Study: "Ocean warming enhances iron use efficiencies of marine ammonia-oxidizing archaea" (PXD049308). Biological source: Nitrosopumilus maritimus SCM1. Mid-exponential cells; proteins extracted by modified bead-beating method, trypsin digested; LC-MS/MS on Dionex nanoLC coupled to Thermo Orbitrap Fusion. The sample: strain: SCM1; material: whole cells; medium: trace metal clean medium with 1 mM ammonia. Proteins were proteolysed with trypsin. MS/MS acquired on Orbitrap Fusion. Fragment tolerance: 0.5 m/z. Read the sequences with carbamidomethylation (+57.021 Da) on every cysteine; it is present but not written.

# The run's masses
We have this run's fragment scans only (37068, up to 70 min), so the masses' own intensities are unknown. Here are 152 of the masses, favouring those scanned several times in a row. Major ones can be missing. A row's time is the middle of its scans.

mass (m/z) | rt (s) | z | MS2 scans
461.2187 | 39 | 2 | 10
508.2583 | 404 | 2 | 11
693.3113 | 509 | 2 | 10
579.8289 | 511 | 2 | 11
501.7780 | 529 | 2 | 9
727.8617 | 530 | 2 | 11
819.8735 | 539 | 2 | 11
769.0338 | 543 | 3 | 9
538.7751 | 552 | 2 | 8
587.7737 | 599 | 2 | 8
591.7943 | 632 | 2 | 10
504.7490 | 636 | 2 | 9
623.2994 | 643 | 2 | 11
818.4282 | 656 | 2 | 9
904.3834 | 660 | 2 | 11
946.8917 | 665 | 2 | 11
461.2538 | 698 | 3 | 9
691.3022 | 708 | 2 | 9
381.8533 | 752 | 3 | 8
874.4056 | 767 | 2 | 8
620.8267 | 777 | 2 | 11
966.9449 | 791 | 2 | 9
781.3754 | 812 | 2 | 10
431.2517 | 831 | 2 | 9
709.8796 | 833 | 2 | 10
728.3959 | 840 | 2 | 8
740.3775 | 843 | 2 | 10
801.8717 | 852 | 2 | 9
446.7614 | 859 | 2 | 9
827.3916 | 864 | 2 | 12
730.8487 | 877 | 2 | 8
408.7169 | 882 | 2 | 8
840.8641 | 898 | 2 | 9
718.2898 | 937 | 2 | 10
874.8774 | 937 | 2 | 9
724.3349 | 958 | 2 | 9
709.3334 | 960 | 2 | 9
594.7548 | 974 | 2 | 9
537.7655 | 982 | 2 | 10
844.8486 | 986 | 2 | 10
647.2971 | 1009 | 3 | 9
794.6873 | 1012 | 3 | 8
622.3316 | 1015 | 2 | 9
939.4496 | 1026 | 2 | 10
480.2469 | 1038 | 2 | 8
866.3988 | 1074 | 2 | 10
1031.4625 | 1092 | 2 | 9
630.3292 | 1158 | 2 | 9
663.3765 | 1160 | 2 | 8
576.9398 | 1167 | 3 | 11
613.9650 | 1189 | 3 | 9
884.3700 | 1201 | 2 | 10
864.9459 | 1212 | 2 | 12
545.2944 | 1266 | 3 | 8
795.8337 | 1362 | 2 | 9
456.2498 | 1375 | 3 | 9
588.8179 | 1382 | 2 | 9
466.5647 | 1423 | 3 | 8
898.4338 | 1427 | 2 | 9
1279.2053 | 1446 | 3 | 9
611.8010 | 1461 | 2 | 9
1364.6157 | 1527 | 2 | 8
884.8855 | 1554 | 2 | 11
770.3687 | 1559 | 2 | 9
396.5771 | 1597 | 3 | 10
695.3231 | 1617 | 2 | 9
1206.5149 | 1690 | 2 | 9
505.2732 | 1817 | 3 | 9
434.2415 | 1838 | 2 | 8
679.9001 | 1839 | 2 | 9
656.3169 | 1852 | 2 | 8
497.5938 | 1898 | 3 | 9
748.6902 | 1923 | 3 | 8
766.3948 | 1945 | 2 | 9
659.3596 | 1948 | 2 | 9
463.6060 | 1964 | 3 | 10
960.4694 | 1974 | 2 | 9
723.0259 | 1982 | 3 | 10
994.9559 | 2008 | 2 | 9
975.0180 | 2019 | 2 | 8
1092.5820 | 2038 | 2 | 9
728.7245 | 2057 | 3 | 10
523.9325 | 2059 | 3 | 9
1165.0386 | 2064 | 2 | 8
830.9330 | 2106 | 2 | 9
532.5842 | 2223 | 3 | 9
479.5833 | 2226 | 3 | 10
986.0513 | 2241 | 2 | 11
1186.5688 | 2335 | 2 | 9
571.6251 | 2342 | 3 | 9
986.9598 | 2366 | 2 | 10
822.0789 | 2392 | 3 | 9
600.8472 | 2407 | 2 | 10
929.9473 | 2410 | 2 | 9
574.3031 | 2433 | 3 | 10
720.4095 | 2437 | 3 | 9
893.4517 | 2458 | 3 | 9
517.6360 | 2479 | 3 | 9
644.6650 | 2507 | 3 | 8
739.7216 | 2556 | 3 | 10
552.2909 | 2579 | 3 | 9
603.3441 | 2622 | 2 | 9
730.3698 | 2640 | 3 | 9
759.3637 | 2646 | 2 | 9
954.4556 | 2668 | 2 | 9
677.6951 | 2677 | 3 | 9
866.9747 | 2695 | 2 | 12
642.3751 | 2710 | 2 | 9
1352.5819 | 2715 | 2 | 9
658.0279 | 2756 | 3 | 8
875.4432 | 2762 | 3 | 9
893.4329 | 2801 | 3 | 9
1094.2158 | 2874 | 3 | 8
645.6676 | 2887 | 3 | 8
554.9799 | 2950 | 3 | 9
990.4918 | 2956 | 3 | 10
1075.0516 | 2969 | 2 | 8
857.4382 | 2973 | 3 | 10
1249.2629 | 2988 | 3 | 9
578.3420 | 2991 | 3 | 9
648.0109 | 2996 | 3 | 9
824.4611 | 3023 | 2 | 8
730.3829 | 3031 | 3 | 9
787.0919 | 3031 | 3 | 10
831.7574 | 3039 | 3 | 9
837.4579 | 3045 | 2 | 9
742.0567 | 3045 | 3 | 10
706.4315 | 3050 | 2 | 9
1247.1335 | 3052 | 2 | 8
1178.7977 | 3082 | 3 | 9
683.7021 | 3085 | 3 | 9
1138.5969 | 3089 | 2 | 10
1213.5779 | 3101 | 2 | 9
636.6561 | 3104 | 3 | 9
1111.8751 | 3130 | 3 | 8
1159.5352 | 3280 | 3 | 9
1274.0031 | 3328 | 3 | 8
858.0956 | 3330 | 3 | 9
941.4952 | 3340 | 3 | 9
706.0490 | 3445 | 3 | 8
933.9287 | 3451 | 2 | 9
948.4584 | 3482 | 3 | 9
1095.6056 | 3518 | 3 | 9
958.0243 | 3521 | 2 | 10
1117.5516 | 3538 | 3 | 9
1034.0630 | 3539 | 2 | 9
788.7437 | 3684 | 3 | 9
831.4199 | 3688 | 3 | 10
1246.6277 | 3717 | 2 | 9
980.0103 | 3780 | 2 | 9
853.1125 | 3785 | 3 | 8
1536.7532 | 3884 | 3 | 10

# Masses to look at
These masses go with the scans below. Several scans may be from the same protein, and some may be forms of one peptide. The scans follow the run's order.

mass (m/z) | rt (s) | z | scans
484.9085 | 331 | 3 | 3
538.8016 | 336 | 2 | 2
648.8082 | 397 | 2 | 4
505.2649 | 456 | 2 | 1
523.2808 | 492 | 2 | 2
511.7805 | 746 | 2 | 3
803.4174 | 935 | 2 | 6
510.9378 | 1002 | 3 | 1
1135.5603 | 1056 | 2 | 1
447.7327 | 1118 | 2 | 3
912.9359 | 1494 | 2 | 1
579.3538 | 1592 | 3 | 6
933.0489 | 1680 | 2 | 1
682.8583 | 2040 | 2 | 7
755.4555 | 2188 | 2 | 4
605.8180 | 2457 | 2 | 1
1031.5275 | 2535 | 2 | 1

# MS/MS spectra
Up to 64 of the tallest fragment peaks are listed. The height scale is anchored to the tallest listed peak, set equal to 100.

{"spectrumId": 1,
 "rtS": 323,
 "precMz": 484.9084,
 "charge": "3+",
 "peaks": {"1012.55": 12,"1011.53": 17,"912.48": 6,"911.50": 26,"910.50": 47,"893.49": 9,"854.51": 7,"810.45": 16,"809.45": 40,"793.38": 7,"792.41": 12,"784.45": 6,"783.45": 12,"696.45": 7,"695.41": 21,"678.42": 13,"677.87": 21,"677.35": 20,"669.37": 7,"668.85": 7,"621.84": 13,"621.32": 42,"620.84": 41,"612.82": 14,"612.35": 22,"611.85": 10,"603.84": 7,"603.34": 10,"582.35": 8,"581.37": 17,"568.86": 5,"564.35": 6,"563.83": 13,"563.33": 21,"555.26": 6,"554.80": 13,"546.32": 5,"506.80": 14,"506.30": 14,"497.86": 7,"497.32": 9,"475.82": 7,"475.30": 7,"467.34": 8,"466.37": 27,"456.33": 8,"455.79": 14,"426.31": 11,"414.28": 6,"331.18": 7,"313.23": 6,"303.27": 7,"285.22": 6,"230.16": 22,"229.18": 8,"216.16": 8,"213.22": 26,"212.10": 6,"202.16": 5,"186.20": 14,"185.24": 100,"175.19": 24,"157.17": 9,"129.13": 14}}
Interpreted peaks: 175.19 is y1 +R, 303.27 is y2 +K, 466.37 is y3 +Y, 581.37 is y4 +D, 695.41 is y5 +N, 809.45 is y6 +N, 910.50 is y7 +T, 455.79 is y7++, 1011.53 is y8 +T, 506.30 is y8++, 620.84 is y10++ +DN, 213.22 is b2 +VL, 157.17 is y1-H2O, 285.22 is y2-H2O, 792.41 is y6-NH3, 893.49 is y7-NH3, 497.32 is y8-H2O++, 611.85 is y10-H2O++, 854.51 is b8-H2O, 185.24 is a2, 563.33 is y9++ or y4-H2O, 677.35 is y11++ or y5-H2O, 467.34 is y3 13C, 582.35 is y4 13C, 696.45 is y5 13C, 793.38 is y6-NH3 13C, 810.45 is y6 13C, 911.50 is y7 13C, 1012.55 is y8 13C
Proposed sequence: VLDNTTNNDYKR [0.99]
Protein: Small ribosomal subunit protein eS8 (rps8e, A9A203)

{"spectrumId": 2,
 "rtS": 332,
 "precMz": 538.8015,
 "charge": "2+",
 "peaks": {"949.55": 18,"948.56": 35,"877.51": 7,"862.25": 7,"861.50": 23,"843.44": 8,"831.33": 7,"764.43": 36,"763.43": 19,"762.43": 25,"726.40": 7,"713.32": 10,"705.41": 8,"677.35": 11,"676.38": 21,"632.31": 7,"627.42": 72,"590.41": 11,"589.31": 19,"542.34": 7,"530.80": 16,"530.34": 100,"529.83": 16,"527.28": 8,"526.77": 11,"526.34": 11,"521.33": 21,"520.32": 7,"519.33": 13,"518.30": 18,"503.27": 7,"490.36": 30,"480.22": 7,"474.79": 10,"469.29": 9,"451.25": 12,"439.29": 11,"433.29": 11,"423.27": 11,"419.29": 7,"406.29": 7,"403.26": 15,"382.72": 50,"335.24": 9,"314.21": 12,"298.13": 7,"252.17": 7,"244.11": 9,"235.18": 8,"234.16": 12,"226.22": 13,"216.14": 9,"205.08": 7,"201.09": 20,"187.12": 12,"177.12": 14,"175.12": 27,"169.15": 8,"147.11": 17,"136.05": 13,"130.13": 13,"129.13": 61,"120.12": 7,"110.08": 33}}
Interpreted peaks: 147.11 is y1 +K, 234.16 is y2 +S, 335.24 is y3 +T, 406.29 is y4 +A, 519.33 is y5 +L, 762.43 is y7 +EN, 861.50 is y8 +V, 948.56 is y9 +S, 474.79 is y9++, 216.14 is b2 +KS, 843.44 is b8, 129.13 is y1-H2O, 298.13 is b3-NH3, 529.83 is p-H2O++, 949.55 is y9 13C
Proposed sequence: KSVENLATSK [0.99]
Protein: Small ribosomal subunit protein eS8 (rps8e, A9A203)

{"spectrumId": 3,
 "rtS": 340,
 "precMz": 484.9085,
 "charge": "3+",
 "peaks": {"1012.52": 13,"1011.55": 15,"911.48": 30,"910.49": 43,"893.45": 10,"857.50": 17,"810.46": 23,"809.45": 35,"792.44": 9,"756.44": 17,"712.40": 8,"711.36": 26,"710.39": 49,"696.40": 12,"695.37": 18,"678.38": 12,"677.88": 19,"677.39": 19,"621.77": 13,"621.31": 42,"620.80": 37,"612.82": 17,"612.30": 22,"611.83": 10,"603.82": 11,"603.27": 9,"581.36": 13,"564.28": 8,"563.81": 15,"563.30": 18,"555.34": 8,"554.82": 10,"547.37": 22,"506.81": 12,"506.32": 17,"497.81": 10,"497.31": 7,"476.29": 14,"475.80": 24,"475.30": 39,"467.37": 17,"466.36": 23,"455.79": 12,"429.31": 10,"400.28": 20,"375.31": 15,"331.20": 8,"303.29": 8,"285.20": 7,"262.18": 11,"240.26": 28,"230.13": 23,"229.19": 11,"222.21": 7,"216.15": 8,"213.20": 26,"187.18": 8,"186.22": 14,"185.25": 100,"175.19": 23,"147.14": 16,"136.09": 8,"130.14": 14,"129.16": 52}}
Same precursor as scan 1 and at about the same time. Recurring here: scan 1's y4, y5, y6, y7, y7++, y8, y8++ and y10++.
Interpreted peaks: 175.19 is y1 +R, 303.29 is y2 +K, 466.36 is y3 +Y, 581.36 is y4 +D, 695.37 is y5 +N, 809.45 is y6 +N, 910.49 is y7 +T, 455.79 is y7++, 1011.55 is y8 +T, 506.32 is y8++, 620.80 is y10++ +DN, 213.20 is b2 +VL, 285.20 is y2-H2O, 792.44 is y6-NH3, 893.45 is y7-NH3, 497.31 is y8-H2O++, 185.25 is a2, 563.30 is y9++ or y4-H2O, 677.39 is y11++ or y5-H2O, 136.09 is immonium Y, 810.46 is y6 13C, 911.48 is y7 13C
Proposed sequence: VLDNTTNNDYKR [0.99]
Protein: Small ribosomal subunit protein eS8 (rps8e, A9A203)

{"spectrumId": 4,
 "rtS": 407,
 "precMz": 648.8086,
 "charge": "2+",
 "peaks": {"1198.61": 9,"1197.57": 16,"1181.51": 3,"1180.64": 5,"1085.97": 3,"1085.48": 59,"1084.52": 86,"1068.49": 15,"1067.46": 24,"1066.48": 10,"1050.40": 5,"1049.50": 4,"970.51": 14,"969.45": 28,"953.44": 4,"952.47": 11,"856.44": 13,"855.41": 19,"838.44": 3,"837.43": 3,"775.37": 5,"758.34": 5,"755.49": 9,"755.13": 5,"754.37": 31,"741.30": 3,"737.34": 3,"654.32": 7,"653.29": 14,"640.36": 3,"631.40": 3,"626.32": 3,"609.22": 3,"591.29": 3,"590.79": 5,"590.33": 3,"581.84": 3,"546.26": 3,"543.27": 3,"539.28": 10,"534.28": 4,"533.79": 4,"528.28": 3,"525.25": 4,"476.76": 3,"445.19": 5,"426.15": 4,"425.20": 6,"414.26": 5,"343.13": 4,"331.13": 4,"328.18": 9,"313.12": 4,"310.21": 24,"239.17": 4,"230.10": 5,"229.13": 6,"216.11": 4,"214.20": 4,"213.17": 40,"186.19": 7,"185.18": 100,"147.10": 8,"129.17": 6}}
Against scan 1, this peptide measures about 156.10 Da lighter. Recurring here: scan 1's b2. Shifted by that mass: scan 1's y2 to 147.10 (y1 here), y5 to 539.28 (y4 here), y6 to 653.29 (y5 here), y7 to 754.37 (y6 here), y8 to 855.41 (y7 here).
Interpreted peaks: 147.10 is y1 +K, 539.28 is y4 +NDY, 653.29 is y5 +N, 754.37 is y6 +T, 855.41 is y7 +T, 969.45 is y8 +N, 1084.52 is y9 +D, 1197.57 is y10 +L, 213.17 is b2 +VL, 328.18 is b3 +D, 543.27 is b5 +NT, 758.34 is b7 +TN, 129.17 is y1-H2O, 737.34 is y6-NH3, 837.43 is y7-H2O, 952.47 is y8-NH3, 1066.48 is y9-H2O, 1067.46 is y9-NH3, 525.25 is b5-H2O, 626.32 is b6-H2O, 741.30 is b7-NH3, 185.18 is a2, 414.26 is a4, 310.21 is y2 or b3-H2O, 654.32 is y5 13C, 856.44 is y7 13C, 953.44 is y8-NH3 13C, 970.51 is y8 13C, 1068.49 is y9-NH3 13C, 1085.48 is y9 13C, 1198.61 is y10 13C
Proposed sequence: VLDNTTNNDYK [0.99]
Protein: Small ribosomal subunit protein eS8 (rps8e, A9A203)

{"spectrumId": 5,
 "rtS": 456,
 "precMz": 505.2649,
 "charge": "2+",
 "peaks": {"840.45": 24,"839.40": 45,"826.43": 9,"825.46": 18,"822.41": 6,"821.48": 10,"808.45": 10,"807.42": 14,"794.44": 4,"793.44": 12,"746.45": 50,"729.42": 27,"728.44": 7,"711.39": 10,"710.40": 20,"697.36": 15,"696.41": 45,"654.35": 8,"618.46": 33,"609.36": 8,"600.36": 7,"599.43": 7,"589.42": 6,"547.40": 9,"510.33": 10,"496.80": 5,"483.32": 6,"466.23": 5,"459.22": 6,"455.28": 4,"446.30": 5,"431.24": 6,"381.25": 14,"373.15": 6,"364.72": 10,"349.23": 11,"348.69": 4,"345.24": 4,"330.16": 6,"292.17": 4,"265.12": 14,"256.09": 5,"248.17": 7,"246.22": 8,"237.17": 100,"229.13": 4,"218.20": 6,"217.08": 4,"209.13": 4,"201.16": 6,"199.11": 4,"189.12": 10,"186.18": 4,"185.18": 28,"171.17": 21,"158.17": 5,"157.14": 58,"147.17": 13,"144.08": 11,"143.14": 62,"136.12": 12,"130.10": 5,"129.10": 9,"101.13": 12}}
Interpreted peaks: 147.17 is y1 +K, 248.17 is y2 +T, 349.23 is y3 +T, 599.43 is y5 +SY, 696.41 is y6 +P, 348.69 is y6++, 825.46 is y7 +E, 185.18 is b2 +AI, 129.10 is y1-H2O, 807.42 is y7-H2O, 157.14 is a2, 136.12 is immonium Y, 697.36 is y6 13C, 826.43 is y7 13C
Proposed sequence: AIEPSYTTK [0.95]
Protein: Nitroreductase (Nmar_1011, A9A3H5)

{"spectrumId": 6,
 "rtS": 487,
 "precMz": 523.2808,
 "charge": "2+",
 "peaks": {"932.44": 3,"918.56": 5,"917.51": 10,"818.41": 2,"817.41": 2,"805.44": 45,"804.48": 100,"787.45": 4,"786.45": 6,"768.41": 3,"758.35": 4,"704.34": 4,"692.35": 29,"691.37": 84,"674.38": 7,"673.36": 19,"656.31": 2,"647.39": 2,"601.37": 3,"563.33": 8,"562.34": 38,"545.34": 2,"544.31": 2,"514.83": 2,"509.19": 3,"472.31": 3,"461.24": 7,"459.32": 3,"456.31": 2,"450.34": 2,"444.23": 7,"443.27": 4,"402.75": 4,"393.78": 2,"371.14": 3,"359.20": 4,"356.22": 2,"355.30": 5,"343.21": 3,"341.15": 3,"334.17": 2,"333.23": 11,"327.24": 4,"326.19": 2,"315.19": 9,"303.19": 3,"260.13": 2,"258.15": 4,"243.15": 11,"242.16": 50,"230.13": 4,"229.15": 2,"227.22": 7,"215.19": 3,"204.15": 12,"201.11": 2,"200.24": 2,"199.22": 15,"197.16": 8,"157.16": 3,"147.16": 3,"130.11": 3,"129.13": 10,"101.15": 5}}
Interpreted peaks: 147.16 is y1 +K, 204.15 is y2 +G, 333.23 is y3 +E, 461.24 is y4 +Q, 562.34 is y5 +T, 691.37 is y6 +E, 804.48 is y7 +L, 402.75 is y7++, 917.51 is y8 +I, 459.32 is y8++, 129.13 is b2 +GA, 242.16 is b3 +I, 355.30 is b4 +L, 315.19 is y3-H2O, 443.27 is y4-H2O, 444.23 is y4-NH3, 544.31 is y5-H2O, 673.36 is y6-H2O, 786.45 is y7-H2O, 101.15 is a2, 327.24 is a4, 456.31 is a5, 563.33 is y5 13C, 692.35 is y6 13C, 805.44 is y7 13C, 918.56 is y8 13C
Proposed sequence: GAILETQEGK [0.99]
Protein: Small ribosomal subunit protein eS8 (rps8e, A9A203)

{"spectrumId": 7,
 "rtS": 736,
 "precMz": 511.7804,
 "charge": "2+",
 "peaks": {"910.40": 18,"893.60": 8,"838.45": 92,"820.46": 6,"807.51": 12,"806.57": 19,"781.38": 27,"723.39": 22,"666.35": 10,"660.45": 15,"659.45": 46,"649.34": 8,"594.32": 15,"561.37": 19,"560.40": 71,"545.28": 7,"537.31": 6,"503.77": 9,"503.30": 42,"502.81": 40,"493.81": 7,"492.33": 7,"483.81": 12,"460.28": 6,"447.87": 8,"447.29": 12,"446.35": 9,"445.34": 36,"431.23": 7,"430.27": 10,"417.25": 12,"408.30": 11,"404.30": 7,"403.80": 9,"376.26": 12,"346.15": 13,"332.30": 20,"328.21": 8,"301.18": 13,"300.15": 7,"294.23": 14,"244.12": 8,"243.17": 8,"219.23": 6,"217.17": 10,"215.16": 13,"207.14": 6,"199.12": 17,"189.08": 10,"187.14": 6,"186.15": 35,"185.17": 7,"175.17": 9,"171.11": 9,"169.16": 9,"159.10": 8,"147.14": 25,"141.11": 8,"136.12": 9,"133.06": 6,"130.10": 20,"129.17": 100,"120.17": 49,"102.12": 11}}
Interpreted peaks: 147.14 is y1 +K, 332.30 is y3 +GK, 445.34 is y4 +I, 560.40 is y5 +D, 659.45 is y6 +V, 806.57 is y7 +F, 403.80 is y7++, 893.60 is y8 +S, 447.29 is y8++, 217.17 is b2 +ES, 129.17 is y1-H2O, 199.12 is b2-H2O, 346.15 is b3-H2O, 102.12 is a1, 189.08 is a2, 502.81 is p-H2O++, 120.17 is immonium F, 446.35 is y4 13C, 561.37 is y5 13C, 660.45 is y6 13C, 807.51 is y7 13C
Proposed sequence: ESFVDIGKK [0.99]
Protein: Transcriptional regulator, AsnC family (Nmar_1292, A9A1K9)

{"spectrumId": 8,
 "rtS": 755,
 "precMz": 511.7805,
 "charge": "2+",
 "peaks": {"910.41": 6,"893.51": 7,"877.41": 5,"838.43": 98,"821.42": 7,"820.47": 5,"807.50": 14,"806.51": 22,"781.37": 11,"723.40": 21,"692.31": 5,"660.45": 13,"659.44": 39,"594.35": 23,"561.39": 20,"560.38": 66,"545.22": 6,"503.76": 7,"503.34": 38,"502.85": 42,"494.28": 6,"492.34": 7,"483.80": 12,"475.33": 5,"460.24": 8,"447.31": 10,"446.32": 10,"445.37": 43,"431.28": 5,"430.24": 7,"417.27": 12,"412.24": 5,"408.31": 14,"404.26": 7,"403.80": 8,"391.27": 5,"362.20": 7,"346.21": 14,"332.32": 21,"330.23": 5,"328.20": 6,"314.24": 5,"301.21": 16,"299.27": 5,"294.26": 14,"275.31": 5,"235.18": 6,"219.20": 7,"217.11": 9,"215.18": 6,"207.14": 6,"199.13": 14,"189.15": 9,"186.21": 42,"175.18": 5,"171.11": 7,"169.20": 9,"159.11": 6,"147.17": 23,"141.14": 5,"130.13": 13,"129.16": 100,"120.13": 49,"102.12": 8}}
Same precursor as scan 7 and at about the same time. Shared peaks include scan 7's y3, y4, y5, y6, y7, y7++, y8 and y8++.
Interpreted peaks: 147.17 is y1 +K, 275.31 is y2 +K, 332.32 is y3 +G, 445.37 is y4 +I, 560.38 is y5 +D, 659.44 is y6 +V, 330.23 is y6++, 806.51 is y7 +F, 403.80 is y7++, 893.51 is y8 +S, 447.31 is y8++, 217.11 is b2 +ES, 129.16 is y1-H2O, 314.24 is y3-H2O, 199.13 is b2-H2O, 346.21 is b3-H2O, 102.12 is a1, 189.15 is a2, 502.85 is p-H2O++, 120.13 is immonium F, 446.32 is y4 13C, 561.39 is y5 13C, 660.45 is y6 13C, 807.50 is y7 13C
Proposed sequence: ESFVDIGKK [0.99]
Protein: Transcriptional regulator, AsnC family (Nmar_1292, A9A1K9)

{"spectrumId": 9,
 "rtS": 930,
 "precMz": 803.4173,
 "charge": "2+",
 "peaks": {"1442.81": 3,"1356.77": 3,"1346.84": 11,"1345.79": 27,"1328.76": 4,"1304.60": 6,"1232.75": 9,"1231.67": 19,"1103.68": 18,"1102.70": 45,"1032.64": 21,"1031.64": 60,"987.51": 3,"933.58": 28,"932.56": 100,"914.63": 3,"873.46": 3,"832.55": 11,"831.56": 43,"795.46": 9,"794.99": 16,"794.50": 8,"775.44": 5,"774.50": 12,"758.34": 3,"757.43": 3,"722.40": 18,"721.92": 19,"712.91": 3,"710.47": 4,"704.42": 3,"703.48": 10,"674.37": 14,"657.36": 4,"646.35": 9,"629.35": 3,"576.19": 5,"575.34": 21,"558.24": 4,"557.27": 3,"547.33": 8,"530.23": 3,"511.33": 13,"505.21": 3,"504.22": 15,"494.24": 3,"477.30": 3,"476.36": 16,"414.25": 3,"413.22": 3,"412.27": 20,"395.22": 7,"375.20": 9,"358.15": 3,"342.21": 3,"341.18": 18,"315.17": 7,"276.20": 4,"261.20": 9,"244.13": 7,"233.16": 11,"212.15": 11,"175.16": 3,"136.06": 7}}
Interpreted peaks: 175.16 is y1 +R, 276.20 is y2 +T, 476.36 is y4 +TV, 703.48 is y6 +QV, 774.50 is y7 +A, 831.56 is y8 +G, 932.56 is y9 +T, 1031.64 is y10 +V, 1102.70 is y11 +A, 1345.79 is y13 +NE, 1442.81 is y14 +P, 721.92 is y14++, 261.20 is b2 +YP, 375.20 is b3 +N, 504.22 is b4 +E, 674.37 is b6 +AV, 775.44 is b7 +T, 914.63 is y9-H2O, 1328.76 is y13-NH3, 712.91 is y14-H2O++, 244.13 is b2-NH3, 358.15 is b3-NH3, 557.27 is b5-H2O, 558.24 is b5-NH3, 657.36 is b6-NH3, 758.34 is b7-NH3, 233.16 is a2, 547.33 is a5, 646.35 is a6, 575.34 is b5 or y5, 1231.67 is b12 or y12, 794.50 is p-H2O++, 477.30 is y4 13C, 505.21 is b4 13C, 704.42 is y6 13C, 832.55 is y8 13C, 933.58 is y9 13C, 1032.64 is y10 13C, 1103.68 is y11 13C, 1346.84 is y13 13C
Proposed sequence: YPNEAVTGAQVTVTR [0.99]
Protein: Small ribosomal subunit protein eS8 (rps8e, A9A203)

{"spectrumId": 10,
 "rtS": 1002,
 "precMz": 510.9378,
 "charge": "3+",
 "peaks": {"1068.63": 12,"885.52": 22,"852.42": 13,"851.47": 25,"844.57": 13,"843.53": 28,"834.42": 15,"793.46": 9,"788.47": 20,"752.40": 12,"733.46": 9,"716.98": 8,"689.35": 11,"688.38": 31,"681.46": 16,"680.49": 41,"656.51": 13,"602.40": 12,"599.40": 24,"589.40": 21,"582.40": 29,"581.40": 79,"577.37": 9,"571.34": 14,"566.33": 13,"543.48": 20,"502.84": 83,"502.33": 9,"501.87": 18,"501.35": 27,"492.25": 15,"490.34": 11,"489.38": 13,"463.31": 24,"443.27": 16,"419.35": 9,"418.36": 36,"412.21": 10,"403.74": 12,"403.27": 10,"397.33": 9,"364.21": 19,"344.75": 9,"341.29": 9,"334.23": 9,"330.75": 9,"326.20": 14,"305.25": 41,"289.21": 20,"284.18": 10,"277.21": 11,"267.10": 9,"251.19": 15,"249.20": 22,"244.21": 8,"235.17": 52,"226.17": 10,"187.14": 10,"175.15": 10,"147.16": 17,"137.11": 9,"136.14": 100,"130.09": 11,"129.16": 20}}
Interpreted peaks: 147.16 is y1 +K, 305.25 is y3 +GT, 418.36 is y4 +I, 581.40 is y5 +Y, 680.49 is y6 +V, 843.53 is y7 +Y, 1068.63 is y9 +PQ, 599.40 is y10++ +E, 334.23 is b3 +VPH, 463.31 is b4 +E, 688.38 is b6 +PQ, 344.75 is b6++, 851.47 is b7 +Y, 129.16 is y1-H2O, 136.14 is immonium Y, 419.35 is y4 13C, 582.40 is y5 13C, 681.46 is y6 13C, 689.35 is b6 13C, 844.57 is y7 13C, 852.42 is b7 13C
Proposed sequence: VPHEPQYVYIGTK [0.99]
Protein: Nitroreductase (Nmar_1011, A9A3H5)

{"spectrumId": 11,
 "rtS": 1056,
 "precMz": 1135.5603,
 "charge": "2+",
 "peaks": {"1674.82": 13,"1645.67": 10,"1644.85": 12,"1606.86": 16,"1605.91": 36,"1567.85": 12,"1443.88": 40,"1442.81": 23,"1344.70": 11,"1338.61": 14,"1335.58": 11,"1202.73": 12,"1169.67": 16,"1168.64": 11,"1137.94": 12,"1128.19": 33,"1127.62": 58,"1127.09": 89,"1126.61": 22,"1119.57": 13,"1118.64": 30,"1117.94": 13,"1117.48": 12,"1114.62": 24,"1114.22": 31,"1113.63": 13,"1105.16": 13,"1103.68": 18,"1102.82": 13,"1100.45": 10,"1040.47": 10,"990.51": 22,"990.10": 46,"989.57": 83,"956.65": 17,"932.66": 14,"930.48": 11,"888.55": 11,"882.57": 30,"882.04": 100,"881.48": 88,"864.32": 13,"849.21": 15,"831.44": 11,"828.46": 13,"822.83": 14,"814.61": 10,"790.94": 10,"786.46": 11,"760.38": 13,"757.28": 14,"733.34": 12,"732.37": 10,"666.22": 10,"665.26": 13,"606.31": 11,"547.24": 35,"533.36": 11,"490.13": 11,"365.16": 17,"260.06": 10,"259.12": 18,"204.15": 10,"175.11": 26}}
Against scan 9, the neutral mass is about 664.29 Da heavier. Recurring here: that scan's y1, y8, y9, y11 and y14. Shifted by that mass: scan 9's b4 to 1168.64 (b9 here), b6 to 1338.61 (b11 here).
Interpreted peaks: 175.11 is y1 +R, 831.44 is y8, 932.66 is y9 +T, 1102.82 is y11 +AV, 1442.81 is y14 +PNE, 1605.91 is y15 +Y, 881.48 is y16++ +R, 989.57 is y18++ +TD, 665.26 is b5, 828.46 is b6 +Y, 1168.64 is b9 +PNE, 1338.61 is b11 +AV, 1567.85 is b14 +TGA, 259.12 is y2-NH3, 1126.61 is p-H2O++, 1606.86 is y15 13C
Proposed sequence: YETDRYPNEAVTGAQVTVTR [0.90]
Protein: Small ribosomal subunit protein eS8 (rps8e, A9A203)

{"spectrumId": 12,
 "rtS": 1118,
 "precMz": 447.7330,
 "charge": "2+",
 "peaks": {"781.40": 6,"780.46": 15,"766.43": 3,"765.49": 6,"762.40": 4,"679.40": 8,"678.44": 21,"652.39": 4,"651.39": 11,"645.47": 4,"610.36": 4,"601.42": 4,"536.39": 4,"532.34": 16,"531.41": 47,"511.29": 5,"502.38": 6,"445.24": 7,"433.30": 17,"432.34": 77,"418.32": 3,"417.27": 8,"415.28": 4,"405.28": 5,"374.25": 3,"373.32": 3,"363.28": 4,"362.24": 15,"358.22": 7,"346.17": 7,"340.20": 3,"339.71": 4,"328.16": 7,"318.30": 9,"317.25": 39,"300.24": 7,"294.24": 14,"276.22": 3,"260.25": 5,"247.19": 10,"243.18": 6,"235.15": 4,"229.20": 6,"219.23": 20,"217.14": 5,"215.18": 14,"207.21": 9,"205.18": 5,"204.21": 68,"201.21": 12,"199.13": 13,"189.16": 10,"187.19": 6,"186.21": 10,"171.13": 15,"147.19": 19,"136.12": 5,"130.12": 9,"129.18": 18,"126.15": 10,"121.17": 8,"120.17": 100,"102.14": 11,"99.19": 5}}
Compared with scan 7, the neutral mass is about 128.09 Da lighter. The peaks in common include that scan's b2 and y1. Shifted by that mass: that scan's y3 to 204.21 (y2 here), y4 to 317.25 (y3 here), y5 to 432.34 (y4 here), y6 to 531.41 (y5 here), y7 to 678.44 (y6 here).
Interpreted peaks: 147.19 is y1 +K, 204.21 is y2 +G, 317.25 is y3 +I, 432.34 is y4 +D, 531.41 is y5 +V, 678.44 is y6 +F, 765.49 is y7 +S, 217.14 is b2 +ES, 129.18 is y1-H2O, 186.21 is y2-H2O, 300.24 is y3-NH3, 415.28 is y4-NH3, 199.13 is b2-H2O, 346.17 is b3-H2O, 445.24 is b4-H2O, 102.14 is a1, 189.16 is a2, 120.17 is immonium F, 433.30 is y4 13C, 532.34 is y5 13C, 679.40 is y6 13C, 766.43 is y7 13C
Proposed sequence: ESFVDIGK [0.99]
Protein: Transcriptional regulator, AsnC family (Nmar_1292, A9A1K9)

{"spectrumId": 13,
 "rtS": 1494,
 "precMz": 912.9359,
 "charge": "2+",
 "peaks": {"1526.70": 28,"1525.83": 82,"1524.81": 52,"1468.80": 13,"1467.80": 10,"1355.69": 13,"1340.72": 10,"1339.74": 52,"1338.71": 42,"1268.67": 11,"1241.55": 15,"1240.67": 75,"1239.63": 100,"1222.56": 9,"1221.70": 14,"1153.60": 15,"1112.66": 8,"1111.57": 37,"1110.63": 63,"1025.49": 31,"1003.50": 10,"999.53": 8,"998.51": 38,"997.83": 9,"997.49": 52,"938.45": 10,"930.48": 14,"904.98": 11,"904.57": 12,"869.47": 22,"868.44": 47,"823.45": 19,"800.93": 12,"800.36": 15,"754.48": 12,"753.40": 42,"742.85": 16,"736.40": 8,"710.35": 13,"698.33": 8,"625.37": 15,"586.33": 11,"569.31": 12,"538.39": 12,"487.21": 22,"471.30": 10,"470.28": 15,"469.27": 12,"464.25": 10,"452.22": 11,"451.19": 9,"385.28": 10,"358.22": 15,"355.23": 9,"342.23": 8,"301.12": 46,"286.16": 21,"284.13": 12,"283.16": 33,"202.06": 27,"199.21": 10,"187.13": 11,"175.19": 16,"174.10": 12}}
Interpreted peaks: 175.19 is y1 +R, 451.19 is y3 +YI, 538.39 is y4 +S, 625.37 is y5 +S, 753.40 is y6 +Q, 868.44 is y7 +D, 997.49 is y8 +E, 1110.63 is y9 +L, 1239.63 is y10 +E, 1338.71 is y11 +V, 1467.80 is y12 +E, 1524.81 is y13 +G, 202.06 is b2 +NS, 301.12 is b3 +V, 358.22 is b4 +G, 487.21 is b5 +E, 586.33 is b6 +V, 736.40 is y6-NH3, 1221.70 is y10-H2O, 283.16 is b3-H2O, 469.27 is b5-H2O, 470.28 is b5-NH3, 569.31 is b6-NH3, 698.33 is b7-NH3, 174.10 is a2, 754.48 is y6 13C, 869.47 is y7 13C, 1111.57 is y9 13C, 1240.67 is y10 13C
Proposed sequence: NSVGEVELEDQSSYIR [0.99]
Protein: Nitroreductase (Nmar_1011, A9A3H5)

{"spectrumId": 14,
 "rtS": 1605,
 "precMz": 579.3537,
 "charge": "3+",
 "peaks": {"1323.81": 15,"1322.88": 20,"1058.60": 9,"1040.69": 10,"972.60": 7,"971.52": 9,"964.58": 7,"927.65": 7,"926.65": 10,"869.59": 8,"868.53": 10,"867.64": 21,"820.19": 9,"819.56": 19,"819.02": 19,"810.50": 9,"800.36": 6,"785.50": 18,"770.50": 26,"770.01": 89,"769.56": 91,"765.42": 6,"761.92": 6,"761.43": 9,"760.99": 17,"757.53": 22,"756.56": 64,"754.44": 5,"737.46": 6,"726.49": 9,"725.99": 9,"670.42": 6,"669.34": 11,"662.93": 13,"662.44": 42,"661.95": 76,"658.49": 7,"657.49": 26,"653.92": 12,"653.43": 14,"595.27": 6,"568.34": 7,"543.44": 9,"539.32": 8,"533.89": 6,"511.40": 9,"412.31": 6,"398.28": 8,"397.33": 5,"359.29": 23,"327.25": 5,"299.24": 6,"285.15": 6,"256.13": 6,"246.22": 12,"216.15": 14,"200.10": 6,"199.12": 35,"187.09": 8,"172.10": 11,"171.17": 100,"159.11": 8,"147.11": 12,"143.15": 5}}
Interpreted peaks: 147.11 is y1 +K, 246.22 is y2 +V, 359.29 is y3 +L, 543.44 is y5 +AI, 657.49 is y6 +N, 756.56 is y7 +V, 926.65 is y9 +GI, 1040.69 is y10 +N, 1322.88 is y13 +PGQ, 661.95 is y13++, 725.99 is y14++ +K, 769.56 is y15++ +S, 819.02 is y16++ +V, 199.12 is b2 +VV, 511.40 is b5 +SKP, 256.13 is b5++, 568.34 is b6 +G, 810.50 is b8 +QN, 867.64 is b9 +G, 171.17 is a2, 658.49 is y6 13C, 757.53 is y7 13C, 868.53 is b9 13C, 927.65 is y9 13C, 1323.81 is y13 13C
Proposed sequence: VVSKPGQNGIVNAILVK [0.99]
Protein: Small ribosomal subunit protein eS8 (rps8e, A9A203)

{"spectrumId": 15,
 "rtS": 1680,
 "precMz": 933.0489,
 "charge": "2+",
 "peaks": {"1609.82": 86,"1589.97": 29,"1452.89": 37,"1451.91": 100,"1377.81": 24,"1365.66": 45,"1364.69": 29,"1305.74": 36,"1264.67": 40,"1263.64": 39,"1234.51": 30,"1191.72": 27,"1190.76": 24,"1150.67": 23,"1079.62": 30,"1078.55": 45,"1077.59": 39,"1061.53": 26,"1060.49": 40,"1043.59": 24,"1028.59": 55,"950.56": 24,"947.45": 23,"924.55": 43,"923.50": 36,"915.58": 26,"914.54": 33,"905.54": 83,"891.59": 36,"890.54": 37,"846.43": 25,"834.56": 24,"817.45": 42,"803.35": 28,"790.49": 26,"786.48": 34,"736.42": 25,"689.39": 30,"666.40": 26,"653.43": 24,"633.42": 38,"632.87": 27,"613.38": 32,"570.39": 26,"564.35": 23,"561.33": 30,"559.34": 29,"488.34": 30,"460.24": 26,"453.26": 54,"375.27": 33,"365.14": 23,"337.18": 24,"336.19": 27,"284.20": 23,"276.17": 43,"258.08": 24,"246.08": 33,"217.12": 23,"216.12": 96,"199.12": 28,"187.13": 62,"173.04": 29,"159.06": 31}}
Relative to scan 14, this peptide measures about 129.04 Da heavier. The peaks in common include scan 14's b2. Moved by the same mass: that scan's y1 to 276.17 (y2 here), y2 to 375.27 (y3 here), y3 to 488.34 (y4 here), y6 to 786.48 (y7 here), y13 to 1451.91 (y14 here).
Interpreted peaks: 276.17 is y2 +KE, 375.27 is y3 +V, 488.34 is y4 +L, 786.48 is y7 +NAI, 1451.91 is y14, 790.49 is y15++ +K, 199.12 is b2 +VV, 1264.67 is b13, 632.87 is b13++, 1377.81 is b14 +I, 689.39 is b14++, 1589.97 is b16 +LV, 258.08 is a3 or y2-H2O, 1452.89 is y14 13C
Proposed sequence: VVSKPGQNGIVNAILVKE [0.90]
Protein: Small ribosomal subunit protein eS8 (rps8e, A9A203)

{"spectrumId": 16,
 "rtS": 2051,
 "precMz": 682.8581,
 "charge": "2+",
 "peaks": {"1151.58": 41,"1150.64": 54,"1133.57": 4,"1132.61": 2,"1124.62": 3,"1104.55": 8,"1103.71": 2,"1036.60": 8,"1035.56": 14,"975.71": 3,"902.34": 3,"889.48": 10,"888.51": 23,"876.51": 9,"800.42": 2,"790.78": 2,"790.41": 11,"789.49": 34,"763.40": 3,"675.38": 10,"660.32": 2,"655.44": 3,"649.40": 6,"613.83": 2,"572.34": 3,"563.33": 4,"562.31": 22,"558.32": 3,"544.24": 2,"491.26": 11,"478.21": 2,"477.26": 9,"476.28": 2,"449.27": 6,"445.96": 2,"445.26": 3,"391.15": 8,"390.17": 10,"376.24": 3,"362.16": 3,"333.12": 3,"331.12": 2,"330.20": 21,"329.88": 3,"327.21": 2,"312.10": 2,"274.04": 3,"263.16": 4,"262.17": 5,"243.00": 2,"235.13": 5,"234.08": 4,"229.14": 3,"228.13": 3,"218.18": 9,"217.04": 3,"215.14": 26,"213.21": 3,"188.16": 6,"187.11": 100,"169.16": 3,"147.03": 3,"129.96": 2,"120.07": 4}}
Interpreted peaks: 147.03 is y1 +K, 218.18 is y2 +A, 333.12 is y3 +D, 390.17 is y4 +G, 491.26 is y5 +T, 562.31 is y6 +A, 675.38 is y7 +L, 789.49 is y8 +N, 888.51 is y9 +V, 1035.56 is y10 +F, 1150.64 is y11 +D, 215.14 is b2 +TI, 330.20 is b3 +D, 477.26 is b4 +F, 544.24 is y6-H2O, 1132.61 is y11-H2O, 1133.57 is y11-NH3, 312.10 is b3-H2O, 558.32 is b5-H2O, 187.11 is a2, 449.27 is a4, 120.07 is immonium F, 478.21 is b4 13C, 563.33 is y6 13C, 790.41 is y8 13C, 889.48 is y9 13C, 1036.60 is y10 13C, 1151.58 is y11 13C
Proposed sequence: TIDFVNLATGDAK [0.99]
Protein: Small ribosomal subunit protein eS8 (rps8e, A9A203)

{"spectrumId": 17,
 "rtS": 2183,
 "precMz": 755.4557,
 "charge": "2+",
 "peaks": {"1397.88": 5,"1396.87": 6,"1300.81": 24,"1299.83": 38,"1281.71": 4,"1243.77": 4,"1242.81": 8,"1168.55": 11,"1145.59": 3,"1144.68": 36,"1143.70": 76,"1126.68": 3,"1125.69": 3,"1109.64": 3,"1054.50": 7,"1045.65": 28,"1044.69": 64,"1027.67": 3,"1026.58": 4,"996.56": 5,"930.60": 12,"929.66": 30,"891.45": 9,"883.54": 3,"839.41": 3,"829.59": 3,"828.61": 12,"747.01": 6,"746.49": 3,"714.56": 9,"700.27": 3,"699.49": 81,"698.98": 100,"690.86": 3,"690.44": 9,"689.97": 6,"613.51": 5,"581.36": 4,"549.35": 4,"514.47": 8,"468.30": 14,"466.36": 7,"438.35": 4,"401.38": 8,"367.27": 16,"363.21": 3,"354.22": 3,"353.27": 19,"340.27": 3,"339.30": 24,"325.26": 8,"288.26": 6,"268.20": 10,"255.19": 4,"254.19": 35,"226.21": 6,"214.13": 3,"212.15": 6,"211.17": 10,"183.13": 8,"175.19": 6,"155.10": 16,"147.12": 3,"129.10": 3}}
Interpreted peaks: 175.19 is y1 +R, 288.26 is y2 +L, 401.38 is y3 +I, 514.47 is y4 +I, 613.51 is y5 +V, 714.56 is y6 +T, 828.61 is y7 +N, 929.66 is y8 +T, 1044.69 is y9 +D, 1143.70 is y10 +V, 1242.81 is y11 +V, 1299.83 is y12 +G, 1396.87 is y13 +P, 698.98 is y13++, 211.17 is b2 +IP, 268.20 is b3 +G, 367.27 is b4 +V, 466.36 is b5 +V, 581.36 is b6 +D, 996.56 is b10, 1109.64 is b11 +I, 1026.58 is y9-H2O, 1125.69 is y10-H2O, 1126.68 is y10-NH3, 689.97 is y13-H2O++, 183.13 is a2, 339.30 is a4, 438.35 is a5, 746.49 is p-H2O++, 829.59 is y7 13C, 930.60 is y8 13C, 1045.65 is y9 13C, 1144.68 is y10 13C, 1243.77 is y11 13C, 1300.81 is y12 13C, 1397.88 is y13 13C
Proposed sequence: IPGVVDTNTVIILR [0.99]
Protein: Transcriptional regulator, AsnC family (Nmar_1292, A9A1K9)

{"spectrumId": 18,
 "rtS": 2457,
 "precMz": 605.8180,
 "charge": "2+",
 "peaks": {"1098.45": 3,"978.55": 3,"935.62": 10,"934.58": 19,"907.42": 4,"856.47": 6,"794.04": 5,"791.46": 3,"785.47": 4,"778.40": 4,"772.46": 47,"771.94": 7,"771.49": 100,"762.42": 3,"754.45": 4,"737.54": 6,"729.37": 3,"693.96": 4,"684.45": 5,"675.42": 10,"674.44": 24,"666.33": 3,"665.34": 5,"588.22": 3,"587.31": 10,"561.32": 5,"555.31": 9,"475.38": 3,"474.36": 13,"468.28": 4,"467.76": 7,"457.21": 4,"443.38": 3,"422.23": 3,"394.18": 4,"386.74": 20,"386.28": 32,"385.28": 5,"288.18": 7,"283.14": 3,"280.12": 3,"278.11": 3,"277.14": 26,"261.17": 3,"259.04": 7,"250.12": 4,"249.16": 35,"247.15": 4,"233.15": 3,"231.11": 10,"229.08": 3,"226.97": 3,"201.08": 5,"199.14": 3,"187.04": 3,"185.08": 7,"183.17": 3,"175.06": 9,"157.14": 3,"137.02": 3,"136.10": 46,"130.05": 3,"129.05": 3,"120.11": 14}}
Interpreted peaks: 175.06 is y1 +R, 288.18 is y2 +I, 474.36 is y3 +W, 587.31 is y4 +I, 674.44 is y5 +S, 771.49 is y6 +P, 386.28 is y6++, 934.58 is y7 +Y, 277.14 is b2 +EF, 737.54 is b6, 157.14 is y1-H2O, 457.21 is y3-NH3, 754.45 is y6-NH3, 259.04 is b2-H2O, 422.23 is b3-H2O, 249.16 is a2, 120.11 is immonium F, 136.10 is immonium Y, 475.38 is y3 13C, 588.22 is y4 13C, 675.42 is y5 13C, 935.62 is y7 13C
Proposed sequence: EFYPSIWIR [0.99]
Protein: Nitroreductase (Nmar_1011, A9A3H5)

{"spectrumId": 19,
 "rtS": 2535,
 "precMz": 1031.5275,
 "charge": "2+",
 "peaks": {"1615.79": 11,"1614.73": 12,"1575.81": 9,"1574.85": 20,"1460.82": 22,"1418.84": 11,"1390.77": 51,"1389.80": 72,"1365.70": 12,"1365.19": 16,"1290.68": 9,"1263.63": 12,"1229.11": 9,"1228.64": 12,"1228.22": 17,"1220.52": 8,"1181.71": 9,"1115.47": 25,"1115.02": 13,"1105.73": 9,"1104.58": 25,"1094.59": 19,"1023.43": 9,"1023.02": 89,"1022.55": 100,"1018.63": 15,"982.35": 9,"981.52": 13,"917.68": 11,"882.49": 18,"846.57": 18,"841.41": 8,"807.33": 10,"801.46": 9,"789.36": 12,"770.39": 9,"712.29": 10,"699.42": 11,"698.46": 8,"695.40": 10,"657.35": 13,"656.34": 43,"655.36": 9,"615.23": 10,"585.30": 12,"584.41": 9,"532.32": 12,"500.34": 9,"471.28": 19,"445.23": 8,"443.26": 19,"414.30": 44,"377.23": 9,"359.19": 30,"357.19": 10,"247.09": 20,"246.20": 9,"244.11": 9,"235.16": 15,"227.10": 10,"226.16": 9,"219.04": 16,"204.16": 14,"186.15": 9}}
Interpreted peaks: 359.19 is y3 +PSR, 882.49 is y7, 981.52 is y8 +V, 1094.59 is y9 +L, 1389.80 is y12 +PVV, 695.40 is y12++, 1460.82 is y13 +A, 1574.85 is y14 +N, 226.16 is b2 +QP, 770.39 is b7, 471.28 is b4-NH3, 584.41 is b5-H2O, 585.30 is b5-NH3, 655.36 is b6-H2O, 656.34 is b6-NH3, 841.41 is a8, 1022.55 is p-H2O++, 657.35 is b6-NH3 13C, 982.35 is y8 13C, 1390.77 is y12 13C, 1575.81 is y14 13C
Proposed sequence: QPYVNAPVVLVFCTDPSR [0.99]
Protein: Nitroreductase (Nmar_1011, A9A3H5)

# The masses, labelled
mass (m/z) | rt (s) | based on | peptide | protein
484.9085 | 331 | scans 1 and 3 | VLDNTTNNDYKR | rps8e
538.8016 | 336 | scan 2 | KSVENLATSK | rps8e
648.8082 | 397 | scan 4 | VLDNTTNNDYK | rps8e
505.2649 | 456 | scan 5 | AIEPSYTTK | Nitroreductase (A9A3H5)
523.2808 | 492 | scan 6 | GAILETQEGK | rps8e
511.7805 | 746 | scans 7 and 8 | ESFVDIGKK | Transcriptional regulator, AsnC family (A9A1K9)
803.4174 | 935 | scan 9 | YPNEAVTGAQVTVTR | rps8e
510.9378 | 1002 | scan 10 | VPHEPQYVYIGTK | Nitroreductase (A9A3H5)
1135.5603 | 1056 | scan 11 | YETDRYPNEAVTGAQVTVTR | rps8e
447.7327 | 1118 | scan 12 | ESFVDIGK | Transcriptional regulator, AsnC family (A9A1K9)
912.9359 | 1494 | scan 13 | NSVGEVELEDQSSYIR | Nitroreductase (A9A3H5)
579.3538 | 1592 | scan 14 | VVSKPGQNGIVNAILVK | rps8e
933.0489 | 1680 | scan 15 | VVSKPGQNGIVNAILVKE | rps8e
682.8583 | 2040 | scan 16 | TIDFVNLATGDAK | rps8e
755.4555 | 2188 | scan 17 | IPGVVDTNTVIILR | Transcriptional regulator, AsnC family (A9A1K9)
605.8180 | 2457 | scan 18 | EFYPSIWIR | Nitroreductase (A9A3H5)
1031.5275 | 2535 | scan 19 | QPYVNAPVVLVFCTDPSR | Nitroreductase (A9A3H5)

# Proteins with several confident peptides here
- Scans 1, 2, 3, 4, 6, 9, 11, 14, 15 and 16: 9 peptides of Small ribosomal subunit protein eS8 (rps8e, A9A203). These scans cover residues 3-12, 27-46, 59-71, 80-91, 98-107 and 110-127 of its 127 residues.
- Scans 5, 10, 13, 18 and 19: 5 peptides of Nitroreductase (Nmar_1011, A9A3H5). These scans cover residues 12-20, 55-70, 103-124 and 226-243 of its 329 residues.
- Scans 7, 8, 12 and 17: 3 peptides of Transcriptional regulator, AsnC family (Nmar_1292, A9A1K9). These scans cover residues 20-28 and 123-136 of its 139 residues.